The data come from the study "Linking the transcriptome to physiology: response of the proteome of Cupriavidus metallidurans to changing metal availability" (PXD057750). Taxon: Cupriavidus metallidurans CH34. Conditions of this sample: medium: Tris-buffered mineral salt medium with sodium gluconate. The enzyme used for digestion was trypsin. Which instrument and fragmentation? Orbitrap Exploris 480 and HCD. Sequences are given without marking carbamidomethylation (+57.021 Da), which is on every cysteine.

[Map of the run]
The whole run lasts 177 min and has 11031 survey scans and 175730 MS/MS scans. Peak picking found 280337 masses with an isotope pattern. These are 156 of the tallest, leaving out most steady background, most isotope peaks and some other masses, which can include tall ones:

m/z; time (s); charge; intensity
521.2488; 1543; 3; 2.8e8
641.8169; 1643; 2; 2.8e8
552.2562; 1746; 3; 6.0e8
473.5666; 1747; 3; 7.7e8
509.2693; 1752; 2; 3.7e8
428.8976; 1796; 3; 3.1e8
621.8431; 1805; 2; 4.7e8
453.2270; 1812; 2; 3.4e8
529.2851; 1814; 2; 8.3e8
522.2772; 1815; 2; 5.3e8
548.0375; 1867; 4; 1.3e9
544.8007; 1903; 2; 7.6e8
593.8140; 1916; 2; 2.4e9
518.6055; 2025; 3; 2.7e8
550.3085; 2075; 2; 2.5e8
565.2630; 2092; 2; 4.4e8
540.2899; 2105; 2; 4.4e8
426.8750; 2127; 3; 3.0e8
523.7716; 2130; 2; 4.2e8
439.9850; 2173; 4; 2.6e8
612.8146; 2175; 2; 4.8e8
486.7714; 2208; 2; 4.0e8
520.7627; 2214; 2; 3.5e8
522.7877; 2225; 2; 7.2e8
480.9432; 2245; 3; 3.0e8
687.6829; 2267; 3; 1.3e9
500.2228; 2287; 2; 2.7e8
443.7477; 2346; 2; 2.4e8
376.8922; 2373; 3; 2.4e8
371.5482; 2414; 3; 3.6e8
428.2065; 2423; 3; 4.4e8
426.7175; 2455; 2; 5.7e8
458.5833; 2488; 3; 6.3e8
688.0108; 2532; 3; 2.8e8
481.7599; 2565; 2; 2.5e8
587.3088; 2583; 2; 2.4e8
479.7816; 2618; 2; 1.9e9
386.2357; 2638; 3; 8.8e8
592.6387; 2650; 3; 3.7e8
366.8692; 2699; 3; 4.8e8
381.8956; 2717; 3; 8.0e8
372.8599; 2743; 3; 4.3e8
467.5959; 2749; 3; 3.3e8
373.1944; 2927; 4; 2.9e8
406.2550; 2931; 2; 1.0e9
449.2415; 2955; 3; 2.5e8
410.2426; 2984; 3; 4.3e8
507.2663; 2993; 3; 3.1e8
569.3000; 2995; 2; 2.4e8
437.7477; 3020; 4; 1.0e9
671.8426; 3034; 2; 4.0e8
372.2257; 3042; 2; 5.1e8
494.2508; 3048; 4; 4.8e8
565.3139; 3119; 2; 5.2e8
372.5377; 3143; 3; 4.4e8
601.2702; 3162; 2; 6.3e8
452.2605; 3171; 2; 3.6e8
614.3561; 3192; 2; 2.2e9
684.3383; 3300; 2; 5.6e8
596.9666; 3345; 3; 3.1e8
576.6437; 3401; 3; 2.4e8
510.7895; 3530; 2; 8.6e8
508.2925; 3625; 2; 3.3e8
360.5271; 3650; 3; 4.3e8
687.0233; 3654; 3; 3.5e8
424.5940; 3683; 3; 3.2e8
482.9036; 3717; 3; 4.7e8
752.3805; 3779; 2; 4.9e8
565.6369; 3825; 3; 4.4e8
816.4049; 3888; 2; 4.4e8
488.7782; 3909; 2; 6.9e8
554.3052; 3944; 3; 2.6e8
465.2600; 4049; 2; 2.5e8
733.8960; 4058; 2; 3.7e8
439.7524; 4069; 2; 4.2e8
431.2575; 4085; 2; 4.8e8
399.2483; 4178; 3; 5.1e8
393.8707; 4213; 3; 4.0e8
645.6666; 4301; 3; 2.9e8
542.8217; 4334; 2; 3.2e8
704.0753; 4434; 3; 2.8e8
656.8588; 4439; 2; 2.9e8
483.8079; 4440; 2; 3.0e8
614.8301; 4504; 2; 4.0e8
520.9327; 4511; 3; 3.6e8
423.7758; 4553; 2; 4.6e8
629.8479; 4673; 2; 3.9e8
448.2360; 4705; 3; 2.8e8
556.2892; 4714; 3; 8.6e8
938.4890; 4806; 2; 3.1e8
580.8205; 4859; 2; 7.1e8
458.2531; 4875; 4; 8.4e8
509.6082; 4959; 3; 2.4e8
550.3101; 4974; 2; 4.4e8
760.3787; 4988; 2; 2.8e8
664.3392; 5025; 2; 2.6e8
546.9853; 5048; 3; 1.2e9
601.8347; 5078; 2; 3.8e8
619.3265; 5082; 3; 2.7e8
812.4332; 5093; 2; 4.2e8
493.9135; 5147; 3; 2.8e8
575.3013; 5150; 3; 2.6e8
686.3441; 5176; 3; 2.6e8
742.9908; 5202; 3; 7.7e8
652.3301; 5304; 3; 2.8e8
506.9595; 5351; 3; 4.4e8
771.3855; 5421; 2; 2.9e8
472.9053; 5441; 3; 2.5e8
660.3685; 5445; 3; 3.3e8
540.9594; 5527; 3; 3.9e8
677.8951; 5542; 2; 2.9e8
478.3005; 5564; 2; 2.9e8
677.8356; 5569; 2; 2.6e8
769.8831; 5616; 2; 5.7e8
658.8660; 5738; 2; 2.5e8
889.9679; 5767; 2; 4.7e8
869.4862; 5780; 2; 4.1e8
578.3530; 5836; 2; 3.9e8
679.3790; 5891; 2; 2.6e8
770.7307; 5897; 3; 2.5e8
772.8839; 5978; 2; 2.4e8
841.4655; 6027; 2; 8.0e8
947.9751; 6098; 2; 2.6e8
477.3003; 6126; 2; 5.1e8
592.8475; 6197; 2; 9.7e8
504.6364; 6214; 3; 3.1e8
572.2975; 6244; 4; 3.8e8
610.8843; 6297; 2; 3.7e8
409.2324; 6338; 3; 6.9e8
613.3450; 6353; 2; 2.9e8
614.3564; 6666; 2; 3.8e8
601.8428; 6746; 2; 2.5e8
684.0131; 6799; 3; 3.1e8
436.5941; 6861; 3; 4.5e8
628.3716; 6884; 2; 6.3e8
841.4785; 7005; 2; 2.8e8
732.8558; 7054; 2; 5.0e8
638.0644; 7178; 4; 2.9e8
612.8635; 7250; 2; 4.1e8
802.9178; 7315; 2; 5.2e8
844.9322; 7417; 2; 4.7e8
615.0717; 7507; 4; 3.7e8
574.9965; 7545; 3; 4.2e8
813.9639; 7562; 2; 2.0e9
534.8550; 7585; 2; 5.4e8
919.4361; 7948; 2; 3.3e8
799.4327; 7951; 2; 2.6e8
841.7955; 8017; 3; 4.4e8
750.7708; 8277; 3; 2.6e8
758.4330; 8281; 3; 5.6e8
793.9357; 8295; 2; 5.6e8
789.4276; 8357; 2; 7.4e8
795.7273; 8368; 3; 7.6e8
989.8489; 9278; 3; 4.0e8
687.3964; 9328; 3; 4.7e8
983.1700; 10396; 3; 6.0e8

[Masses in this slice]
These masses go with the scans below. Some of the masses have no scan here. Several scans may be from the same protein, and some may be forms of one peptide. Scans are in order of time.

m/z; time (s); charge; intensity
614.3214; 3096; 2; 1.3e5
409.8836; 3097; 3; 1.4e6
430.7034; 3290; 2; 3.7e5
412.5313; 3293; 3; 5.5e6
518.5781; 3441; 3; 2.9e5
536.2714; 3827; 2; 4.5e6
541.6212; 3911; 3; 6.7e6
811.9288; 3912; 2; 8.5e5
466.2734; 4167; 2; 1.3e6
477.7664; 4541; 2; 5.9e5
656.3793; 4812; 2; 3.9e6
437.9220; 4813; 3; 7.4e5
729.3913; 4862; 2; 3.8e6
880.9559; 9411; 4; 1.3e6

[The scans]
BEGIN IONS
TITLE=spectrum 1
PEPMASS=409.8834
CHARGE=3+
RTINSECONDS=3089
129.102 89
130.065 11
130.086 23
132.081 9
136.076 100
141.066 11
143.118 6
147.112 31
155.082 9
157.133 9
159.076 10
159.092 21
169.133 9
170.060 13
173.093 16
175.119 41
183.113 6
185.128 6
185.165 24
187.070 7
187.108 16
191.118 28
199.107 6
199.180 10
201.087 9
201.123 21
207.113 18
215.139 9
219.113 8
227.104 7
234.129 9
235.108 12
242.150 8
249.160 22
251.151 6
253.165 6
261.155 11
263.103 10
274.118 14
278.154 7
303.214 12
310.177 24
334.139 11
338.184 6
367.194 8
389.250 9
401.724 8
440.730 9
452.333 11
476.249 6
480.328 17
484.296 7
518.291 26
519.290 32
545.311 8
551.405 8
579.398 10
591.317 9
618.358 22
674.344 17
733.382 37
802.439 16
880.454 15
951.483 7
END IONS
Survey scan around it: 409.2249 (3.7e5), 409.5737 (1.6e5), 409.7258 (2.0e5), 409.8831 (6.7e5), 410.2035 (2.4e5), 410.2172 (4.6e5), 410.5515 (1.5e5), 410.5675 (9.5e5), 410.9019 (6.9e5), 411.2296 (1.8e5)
Interpretation: LYAFDVSEKR
Certainty: 99%
Source protein: tRNA and rRNA cytosine-C5-methylase (sun1, Q1LJC6)
Identified fragments: 136.076 is imm Y; 175.119 is y1; 733.382 is y6; 519.290 is y4; 618.358 is y5; 249.160 is a2; 880.454 is y7; 303.214 is y2; 334.139 is AFD internal; 440.730 is y7(2+); 367.194 is y6(2+); 951.483 is y8; 476.249 is y8(2+)

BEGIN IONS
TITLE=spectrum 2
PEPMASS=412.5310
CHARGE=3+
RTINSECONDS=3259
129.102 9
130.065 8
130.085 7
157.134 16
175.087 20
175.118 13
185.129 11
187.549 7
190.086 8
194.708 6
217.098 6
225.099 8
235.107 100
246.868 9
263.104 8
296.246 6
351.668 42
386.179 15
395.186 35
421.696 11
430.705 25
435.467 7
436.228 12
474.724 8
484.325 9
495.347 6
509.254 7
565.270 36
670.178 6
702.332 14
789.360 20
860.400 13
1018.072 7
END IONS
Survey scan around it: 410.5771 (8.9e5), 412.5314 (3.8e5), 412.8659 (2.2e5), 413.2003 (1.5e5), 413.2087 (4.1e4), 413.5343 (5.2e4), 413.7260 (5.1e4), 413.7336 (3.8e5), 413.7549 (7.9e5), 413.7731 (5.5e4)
Interpretation: DFLASHENFR
Certainty: 99%
Source protein: tRNA and rRNA cytosine-C5-methylase (sun1, Q1LJC6)
Identified fragments: 235.107 is a2; 351.668 is y5(2+); 565.270 is y4; 395.186 is y6(2+); 430.705 is y7(2+); 789.360 is y6; 157.134 is LA-CO internal; 386.179 is y6-H2O(2+); 702.332 is y5; 860.400 is y7; 175.118 is y1; 436.228 is y3; 421.696 is y7-H2O(2+); 185.129 is LA internal; 225.099 is SH internal; 263.104 is b2

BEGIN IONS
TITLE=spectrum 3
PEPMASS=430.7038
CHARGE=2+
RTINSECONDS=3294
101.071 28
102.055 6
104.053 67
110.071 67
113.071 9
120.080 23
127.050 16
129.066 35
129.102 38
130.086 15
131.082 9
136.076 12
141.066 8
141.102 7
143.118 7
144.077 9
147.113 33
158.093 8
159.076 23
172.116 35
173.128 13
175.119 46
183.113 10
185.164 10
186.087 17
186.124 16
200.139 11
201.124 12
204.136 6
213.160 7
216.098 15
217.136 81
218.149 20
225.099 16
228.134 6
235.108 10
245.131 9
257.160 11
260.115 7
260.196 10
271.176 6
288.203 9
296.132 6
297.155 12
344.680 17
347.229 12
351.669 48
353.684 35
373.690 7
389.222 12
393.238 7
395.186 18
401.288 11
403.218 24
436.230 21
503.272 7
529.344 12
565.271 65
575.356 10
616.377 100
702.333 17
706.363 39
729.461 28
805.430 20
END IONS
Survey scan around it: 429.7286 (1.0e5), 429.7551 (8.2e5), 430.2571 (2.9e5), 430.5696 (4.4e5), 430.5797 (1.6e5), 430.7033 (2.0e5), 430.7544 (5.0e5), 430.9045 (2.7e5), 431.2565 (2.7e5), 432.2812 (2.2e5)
Against scan 2, the neutral mass is about 375.18 Da lighter. Recurring here: scan 2's y1, y3, y4, y5, y5(2+) and y6(2+).
Interpretation: ASHENFR
Certainty: 95%
Source protein: tRNA and rRNA cytosine-C5-methylase (sun1, Q1LJC6)
Identified fragments: 110.071 is imm H; 565.271 is y4; 351.669 is y5(2+); 175.119 is y1; 159.076 is b2; 120.080 is imm F; 436.230 is y3; 395.186 is y6(2+); 702.333 is y5; 131.082 is a2; 141.066 is b2-H2O; 158.093 is y1-NH3; 102.055 is imm E; 296.132 is b3

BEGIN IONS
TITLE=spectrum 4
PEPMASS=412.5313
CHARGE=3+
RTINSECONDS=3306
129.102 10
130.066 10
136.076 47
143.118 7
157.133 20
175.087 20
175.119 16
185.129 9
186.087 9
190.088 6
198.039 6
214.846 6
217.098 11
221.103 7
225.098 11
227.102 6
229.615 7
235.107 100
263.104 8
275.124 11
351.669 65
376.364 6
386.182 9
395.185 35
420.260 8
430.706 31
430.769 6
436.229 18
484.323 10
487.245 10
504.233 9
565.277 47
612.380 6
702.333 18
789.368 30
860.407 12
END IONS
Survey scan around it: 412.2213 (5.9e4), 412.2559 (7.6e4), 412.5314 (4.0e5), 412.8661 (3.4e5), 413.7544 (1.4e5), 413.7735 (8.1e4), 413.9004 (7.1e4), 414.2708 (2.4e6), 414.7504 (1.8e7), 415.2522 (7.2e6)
Same precursor as scan 2. The peaks in common include that scan's y3, y4, y5, y5(2+), y6, y6(2+), y7 and y7(2+).
Interpretation: DFLASHENFR
Certainty: 99%
Source protein: tRNA and rRNA cytosine-C5-methylase (sun1, Q1LJC6)
Identified fragments: 235.107 is a2; 351.669 is y5(2+); 565.277 is y4; 395.185 is y6(2+); 430.706 is y7(2+); 789.368 is y6; 157.133 is LA-CO internal; 436.229 is y3; 702.333 is y5; 175.119 is y1; 860.407 is y7; 225.098 is SH internal; 487.245 is y8(2+); 185.129 is LA internal; 386.182 is y6-H2O(2+); 263.104 is b2

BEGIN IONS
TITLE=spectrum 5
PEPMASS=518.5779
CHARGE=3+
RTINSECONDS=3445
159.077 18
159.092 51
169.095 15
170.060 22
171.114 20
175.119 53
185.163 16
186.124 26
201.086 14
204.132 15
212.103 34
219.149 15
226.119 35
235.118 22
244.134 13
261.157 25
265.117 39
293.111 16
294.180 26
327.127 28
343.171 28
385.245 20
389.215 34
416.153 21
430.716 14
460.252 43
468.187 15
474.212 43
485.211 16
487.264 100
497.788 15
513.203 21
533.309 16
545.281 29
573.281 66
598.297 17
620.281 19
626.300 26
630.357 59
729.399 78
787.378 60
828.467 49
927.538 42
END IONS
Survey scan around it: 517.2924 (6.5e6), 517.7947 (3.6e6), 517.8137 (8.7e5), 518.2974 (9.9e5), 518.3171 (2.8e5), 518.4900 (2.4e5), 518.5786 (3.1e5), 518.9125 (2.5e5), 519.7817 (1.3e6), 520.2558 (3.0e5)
Interpretation: RGEMVVDFCAGAGGK
Certainty: 99%
Source protein: tRNA and rRNA cytosine-C5-methylase (sun1, Q1LJC6)
Identified fragments: 573.281 is b5; 787.378 is b7; 474.212 is b4; 460.252 is y6; 389.215 is y5; 343.171 is b3; 186.124 is y2-H2O; 261.157 is y3; 620.281 is y7; 204.132 is y2

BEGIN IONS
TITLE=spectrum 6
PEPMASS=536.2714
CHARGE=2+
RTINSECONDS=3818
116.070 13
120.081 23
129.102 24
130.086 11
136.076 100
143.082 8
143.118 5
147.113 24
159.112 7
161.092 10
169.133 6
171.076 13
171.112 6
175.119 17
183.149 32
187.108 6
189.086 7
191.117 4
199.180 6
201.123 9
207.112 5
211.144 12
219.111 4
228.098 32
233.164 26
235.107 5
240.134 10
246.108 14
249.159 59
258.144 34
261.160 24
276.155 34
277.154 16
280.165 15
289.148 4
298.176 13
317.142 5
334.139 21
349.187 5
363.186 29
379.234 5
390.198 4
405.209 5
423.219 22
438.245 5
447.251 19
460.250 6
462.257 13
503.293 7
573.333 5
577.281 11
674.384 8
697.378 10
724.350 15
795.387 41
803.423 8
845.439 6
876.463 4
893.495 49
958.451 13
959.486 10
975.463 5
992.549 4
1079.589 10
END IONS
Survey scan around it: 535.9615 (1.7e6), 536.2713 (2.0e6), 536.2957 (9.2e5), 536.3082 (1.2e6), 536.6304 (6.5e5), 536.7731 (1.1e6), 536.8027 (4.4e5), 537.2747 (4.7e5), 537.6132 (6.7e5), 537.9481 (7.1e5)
Relative to scan 1, this peptide measures about 156.10 Da lighter. Shifted by that mass, divided by the ion's charge: scan 1's y2 to 147.113 (y1 here), y4 to 363.186 (y3 here), y5 to 462.257 (y4 here), y6 to 577.281 (y5 here), y6(2+) to 289.148 (y5(2+) here).
Interpretation: LYAFDVSEK
Certainty: 99%
Source protein: tRNA and rRNA cytosine-C5-methylase (sun1, Q1LJC6)
Identified fragments: 136.076 is imm Y; 249.159 is a2; 795.387 is y7; 258.144 is y2-H2O; 276.155 is y2; 363.186 is y3; 129.102 is y1-H2O; 147.113 is y1; 120.081 is imm F; 334.139 is AFD internal; 277.154 is b2; 724.350 is y6; 958.451 is y8; 462.257 is y4; 577.281 is y5; 130.086 is y1-NH3; 159.112 is VS-CO internal; 187.108 is VS internal; 207.112 is YA-CO internal; 235.107 is YA internal; 219.111 is AF internal; 191.117 is AF-CO internal; 289.148 is y5(2+)

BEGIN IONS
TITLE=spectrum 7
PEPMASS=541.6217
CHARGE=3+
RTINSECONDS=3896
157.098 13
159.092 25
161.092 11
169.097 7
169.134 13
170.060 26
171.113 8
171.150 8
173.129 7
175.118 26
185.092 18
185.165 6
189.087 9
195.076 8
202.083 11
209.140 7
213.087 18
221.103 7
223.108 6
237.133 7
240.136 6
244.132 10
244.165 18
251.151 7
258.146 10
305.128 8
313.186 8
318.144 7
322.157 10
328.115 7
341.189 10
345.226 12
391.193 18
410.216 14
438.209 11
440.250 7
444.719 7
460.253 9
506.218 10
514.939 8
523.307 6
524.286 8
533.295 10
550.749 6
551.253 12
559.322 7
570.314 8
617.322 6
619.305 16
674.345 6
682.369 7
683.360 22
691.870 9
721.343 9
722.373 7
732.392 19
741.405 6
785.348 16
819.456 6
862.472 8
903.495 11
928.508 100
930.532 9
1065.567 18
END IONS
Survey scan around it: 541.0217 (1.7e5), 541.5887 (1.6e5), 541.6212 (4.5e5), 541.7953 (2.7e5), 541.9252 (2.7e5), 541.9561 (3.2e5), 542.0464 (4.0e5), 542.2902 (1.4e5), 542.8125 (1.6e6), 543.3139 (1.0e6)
Interpretation: SGLSNVHPVLIDSER
Certainty: 99%
Source protein: tRNA and rRNA cytosine-C5-methylase (sun1, Q1LJC6)
Identified fragments: 928.508 is y8; 175.118 is y1; 683.360 is y12(2+); 732.392 is y6; 391.193 is y3; 1065.567 is y9; 619.305 is y5; 438.209 is SNVH internal; 506.218 is y4; 258.146 is b3; 524.286 is y9-H2O(2+); 559.322 is b11(2+); 240.136 is b3-H2O

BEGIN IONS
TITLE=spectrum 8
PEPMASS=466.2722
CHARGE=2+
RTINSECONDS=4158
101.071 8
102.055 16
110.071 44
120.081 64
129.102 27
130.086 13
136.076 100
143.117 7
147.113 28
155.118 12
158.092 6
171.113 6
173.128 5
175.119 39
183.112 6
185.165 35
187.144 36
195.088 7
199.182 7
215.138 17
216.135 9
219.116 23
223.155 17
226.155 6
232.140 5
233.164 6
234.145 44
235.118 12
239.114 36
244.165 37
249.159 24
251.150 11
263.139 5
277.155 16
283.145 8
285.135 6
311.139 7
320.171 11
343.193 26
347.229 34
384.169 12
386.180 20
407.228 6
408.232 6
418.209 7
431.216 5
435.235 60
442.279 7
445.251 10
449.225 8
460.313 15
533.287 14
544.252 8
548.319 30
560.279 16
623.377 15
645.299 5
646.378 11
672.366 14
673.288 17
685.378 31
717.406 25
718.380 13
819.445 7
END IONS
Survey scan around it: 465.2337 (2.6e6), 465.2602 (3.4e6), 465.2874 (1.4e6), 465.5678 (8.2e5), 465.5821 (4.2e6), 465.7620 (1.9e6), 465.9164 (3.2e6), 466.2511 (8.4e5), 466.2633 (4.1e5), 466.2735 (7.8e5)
Interpretation: TLALGVAMR
Certainty: 65%
Source protein: tRNA and rRNA cytosine-C5-methylase (sun1, Q1LJC6), if the peptide is right
Identified fragments: 175.119 is y1; 187.144 is a2; 717.406 is y7; 215.138 is b2; 533.287 is y5; 158.092 is y1-NH3

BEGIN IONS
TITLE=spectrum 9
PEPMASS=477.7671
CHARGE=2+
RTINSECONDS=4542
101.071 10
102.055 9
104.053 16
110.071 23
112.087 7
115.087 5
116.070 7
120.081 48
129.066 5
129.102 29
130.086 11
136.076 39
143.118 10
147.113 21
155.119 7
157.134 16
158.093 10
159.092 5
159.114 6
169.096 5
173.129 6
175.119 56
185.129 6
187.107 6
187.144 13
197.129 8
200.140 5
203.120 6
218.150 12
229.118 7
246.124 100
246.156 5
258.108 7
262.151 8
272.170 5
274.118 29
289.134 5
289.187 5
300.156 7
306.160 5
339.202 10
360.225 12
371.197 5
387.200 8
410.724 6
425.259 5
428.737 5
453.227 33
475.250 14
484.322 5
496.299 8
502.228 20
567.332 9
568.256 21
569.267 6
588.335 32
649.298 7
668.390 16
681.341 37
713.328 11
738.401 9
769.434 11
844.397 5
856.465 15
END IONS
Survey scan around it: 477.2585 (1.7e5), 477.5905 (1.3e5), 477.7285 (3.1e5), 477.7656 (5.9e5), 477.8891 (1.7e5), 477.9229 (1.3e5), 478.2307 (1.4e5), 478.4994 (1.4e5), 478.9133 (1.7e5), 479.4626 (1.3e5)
Interpretation: [Gln->pyro-Glu]-QAAILDAAAK
Certainty: 90%
Source protein: tRNA and rRNA cytosine-C5-methylase (sun1, Q1LJC6)
Identified fragments: 588.335 is y6; 129.102 is y1-H2O; 147.113 is y1; 475.250 is y5; 360.225 is y4; 218.150 is y2; 130.086 is y1-NH3; 101.071 is imm Q; 200.140 is y2-H2O; 289.187 is y3

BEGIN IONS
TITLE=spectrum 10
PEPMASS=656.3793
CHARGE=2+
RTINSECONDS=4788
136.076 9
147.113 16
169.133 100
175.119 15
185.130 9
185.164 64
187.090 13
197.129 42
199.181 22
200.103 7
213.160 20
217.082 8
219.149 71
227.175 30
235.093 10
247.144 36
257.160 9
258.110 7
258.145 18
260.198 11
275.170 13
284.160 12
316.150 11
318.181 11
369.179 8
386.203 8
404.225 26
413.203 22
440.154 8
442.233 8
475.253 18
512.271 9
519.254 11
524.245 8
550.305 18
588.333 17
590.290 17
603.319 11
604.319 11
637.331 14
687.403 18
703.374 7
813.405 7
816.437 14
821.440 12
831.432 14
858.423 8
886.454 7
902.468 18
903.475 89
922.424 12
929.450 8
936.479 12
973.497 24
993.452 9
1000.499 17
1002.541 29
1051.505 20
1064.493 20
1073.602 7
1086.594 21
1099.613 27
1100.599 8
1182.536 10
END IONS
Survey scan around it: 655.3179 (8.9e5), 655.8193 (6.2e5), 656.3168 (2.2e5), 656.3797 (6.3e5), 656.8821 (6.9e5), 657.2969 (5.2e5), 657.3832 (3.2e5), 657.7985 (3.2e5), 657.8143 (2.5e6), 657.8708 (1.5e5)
Interpretation: LVPVSEVLAEQK
Certainty: 99%
Source protein: tRNA and rRNA cytosine-C5-methylase (sun1, Q1LJC6)
Identified fragments: 903.475 is y8; 185.164 is a2; 1002.541 is y9; 1099.613 is y10; 413.203 is PVSE internal; 213.160 is b2; 475.253 is y4; 550.305 is y10(2+); 687.403 is y6; 258.145 is y2-NH3; 588.333 is y5; 147.113 is y1; 816.437 is y7; 275.170 is y2; 284.160 is PVS internal; 316.150 is VSE internal; 512.271 is PVSEV internal; 257.160 is y2-H2O; 386.203 is y3-H2O; 886.454 is y8-NH3

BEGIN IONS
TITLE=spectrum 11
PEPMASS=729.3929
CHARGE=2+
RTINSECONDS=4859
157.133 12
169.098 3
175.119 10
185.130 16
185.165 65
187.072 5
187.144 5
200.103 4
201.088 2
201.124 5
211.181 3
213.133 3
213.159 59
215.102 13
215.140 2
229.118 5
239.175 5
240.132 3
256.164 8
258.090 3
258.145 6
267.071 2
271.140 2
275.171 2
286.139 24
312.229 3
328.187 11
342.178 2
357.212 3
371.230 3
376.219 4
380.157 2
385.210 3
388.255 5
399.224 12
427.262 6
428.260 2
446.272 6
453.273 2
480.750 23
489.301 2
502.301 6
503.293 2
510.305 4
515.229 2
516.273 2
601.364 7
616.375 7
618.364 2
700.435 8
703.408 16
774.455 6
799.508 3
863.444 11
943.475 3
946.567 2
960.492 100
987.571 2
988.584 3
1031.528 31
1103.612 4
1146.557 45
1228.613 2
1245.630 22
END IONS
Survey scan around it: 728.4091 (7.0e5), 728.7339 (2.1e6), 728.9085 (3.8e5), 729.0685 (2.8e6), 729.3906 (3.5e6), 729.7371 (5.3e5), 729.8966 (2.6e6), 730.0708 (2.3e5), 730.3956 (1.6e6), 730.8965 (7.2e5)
Interpretation: VLVDAPCSGLGTLR
Certainty: 99%
Source protein: tRNA and rRNA cytosine-C5-methylase (sun1, Q1LJC6)
Identified fragments: 960.492 is y9; 185.165 is a2; 213.159 is b2; 1146.557 is y11; 1031.528 is y10; 286.139 is VDA internal; 480.750 is y9(2+); 1245.630 is y12; 703.408 is y7; 215.102 is VD internal; 399.224 is LVDA internal; 863.444 is y8; 328.187 is LVD internal; 175.119 is y1; 616.375 is y6; 258.145 is SGL internal; 427.262 is b4; 446.272 is y4; 187.072 is DA internal; 187.144 is TL-CO internal; 169.098 is AP internal; 258.090 is PC internal; 943.475 is y9-NH3; 312.229 is b3; 240.132 is SGL-H2O internal; 215.140 is TL internal; 428.260 is y4-H2O; 516.273 is y10(2+); 1228.613 is y12-NH3; 515.229 is PCSGL internal

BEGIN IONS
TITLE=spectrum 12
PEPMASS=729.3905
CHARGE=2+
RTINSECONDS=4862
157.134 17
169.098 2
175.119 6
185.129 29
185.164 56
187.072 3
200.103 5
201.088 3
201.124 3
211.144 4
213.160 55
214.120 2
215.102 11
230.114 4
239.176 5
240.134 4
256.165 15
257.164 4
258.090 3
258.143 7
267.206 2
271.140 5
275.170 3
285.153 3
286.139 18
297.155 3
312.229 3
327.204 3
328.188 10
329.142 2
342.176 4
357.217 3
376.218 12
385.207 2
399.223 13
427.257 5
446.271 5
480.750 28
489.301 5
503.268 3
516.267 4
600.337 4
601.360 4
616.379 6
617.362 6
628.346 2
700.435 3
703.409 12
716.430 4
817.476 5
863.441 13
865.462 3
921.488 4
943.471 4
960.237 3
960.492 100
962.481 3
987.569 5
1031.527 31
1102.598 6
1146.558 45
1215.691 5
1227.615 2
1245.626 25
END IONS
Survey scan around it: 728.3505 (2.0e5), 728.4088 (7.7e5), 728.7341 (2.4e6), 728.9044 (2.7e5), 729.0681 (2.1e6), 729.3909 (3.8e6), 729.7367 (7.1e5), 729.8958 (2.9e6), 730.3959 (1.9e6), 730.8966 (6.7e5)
Same precursor as scan 11 and at about the same time. Recurring here: scan 11's y7, y8, y9, y9(2+), y10, y10(2+), y11 and y12.
Interpretation: VLVDAPCSGLGTLR
Certainty: 99%
Source protein: tRNA and rRNA cytosine-C5-methylase (sun1, Q1LJC6)
Identified fragments: 960.492 is y9; 185.164 is a2; 213.160 is b2; 1146.558 is y11; 1031.527 is y10; 480.750 is y9(2+); 1245.626 is y12; 286.139 is VDA internal; 863.441 is y8; 399.223 is LVDA internal; 703.409 is y7; 215.102 is VD internal; 328.188 is LVD internal; 258.143 is SGL internal; 616.379 is y6; 175.119 is y1; 446.271 is y4; 427.257 is b4; 516.267 is y10(2+); 943.471 is y9-NH3; 240.134 is SGL-H2O internal; 187.072 is DA internal; 258.090 is PC internal; 312.229 is b3; 169.098 is AP internal; 1227.615 is y12-H2O

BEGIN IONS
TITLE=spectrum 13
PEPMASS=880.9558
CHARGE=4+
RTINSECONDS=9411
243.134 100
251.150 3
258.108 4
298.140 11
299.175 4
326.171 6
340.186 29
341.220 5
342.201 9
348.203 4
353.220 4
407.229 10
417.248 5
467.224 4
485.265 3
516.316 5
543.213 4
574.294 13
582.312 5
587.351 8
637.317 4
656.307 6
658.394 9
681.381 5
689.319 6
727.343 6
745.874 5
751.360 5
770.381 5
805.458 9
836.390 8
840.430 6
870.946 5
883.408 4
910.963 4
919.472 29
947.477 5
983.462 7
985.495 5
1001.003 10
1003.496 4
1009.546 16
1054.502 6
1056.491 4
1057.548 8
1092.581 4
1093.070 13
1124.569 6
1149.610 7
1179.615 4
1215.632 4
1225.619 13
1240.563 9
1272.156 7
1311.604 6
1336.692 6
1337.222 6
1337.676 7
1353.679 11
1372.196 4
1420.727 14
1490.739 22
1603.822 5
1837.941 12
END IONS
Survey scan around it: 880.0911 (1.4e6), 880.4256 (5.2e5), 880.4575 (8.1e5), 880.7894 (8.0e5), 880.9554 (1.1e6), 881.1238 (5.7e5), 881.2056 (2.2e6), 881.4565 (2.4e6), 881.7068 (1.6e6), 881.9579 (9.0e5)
Interpretation: IEVPELPAEGGMLALYPHIHQTDGFFAAVLER
Certainty: 99%
Source protein: tRNA and rRNA cytosine-C5-methylase (sun1, Q1LJC6)
Identified fragments: 243.134 is b2; 919.472 is y16(2+); 340.186 is PEL internal; 1490.739 is y13; 1009.546 is y9; 1420.727 is y26(2+); 1093.070 is y19(2+); 1225.619 is y11; 1837.941 is y16; 298.140 is PAE internal; 1353.679 is y12; 1001.003 is y17(2+); 658.394 is y6; 805.458 is y7; 342.201 is b3; 587.351 is y5; 1057.548 is y18(2+); 1272.156 is y23(2+); 1149.610 is y20(2+); 1124.569 is y10; 1336.692 is b13; 326.171 is EVP internal; 947.477 is y26(3+); 870.946 is y15(2+); 745.874 is y13(2+); 681.381 is b6; 1603.822 is y14; 417.248 is y3; 516.316 is y4; 348.203 is PHI internal; 258.108 is AEG internal; 910.963 is y16-NH3(2+); 637.317 is PELPAE internal; 1372.196 is y25(2+); 251.150 is HI internal; 485.265 is PHIH internal

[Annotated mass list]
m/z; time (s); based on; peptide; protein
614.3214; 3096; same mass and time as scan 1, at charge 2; LYAFDVSEKR; sun1
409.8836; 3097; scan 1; LYAFDVSEKR; sun1
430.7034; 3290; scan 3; ASHENFR; sun1
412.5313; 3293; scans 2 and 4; DFLASHENFR; sun1
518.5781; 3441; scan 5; RGEMVVDFCAGAGGK; sun1
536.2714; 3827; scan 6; LYAFDVSEK; sun1
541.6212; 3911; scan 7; SGLSNVHPVLIDSER; sun1
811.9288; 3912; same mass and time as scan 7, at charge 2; SGLSNVHPVLIDSER; sun1
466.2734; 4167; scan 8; TLALGVAMR (uncertain); sun1, if the peptide is right
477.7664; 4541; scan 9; [Gln->pyro-Glu]-QAAILDAAAK; sun1
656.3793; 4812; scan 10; LVPVSEVLAEQK; sun1
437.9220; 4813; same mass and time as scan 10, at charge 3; LVPVSEVLAEQK; sun1
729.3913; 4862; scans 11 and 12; VLVDAPCSGLGTLR; sun1
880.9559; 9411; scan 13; IEVPELPAEGGMLALYPHIHQTDGFFAAVLER; sun1

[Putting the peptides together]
- Scans 1, 2, 3, 4, 5, 6, 7, 9, 10, 11, 12 and 13: 10 peptides of tRNA and rRNA cytosine-C5-methylase (sun1, Q1LJC6). These scans cover residues 266-280, 294-303, 314-328, 342-355, 376-385 and 411-464 of its 466 residues. Scan 8 may belong here too.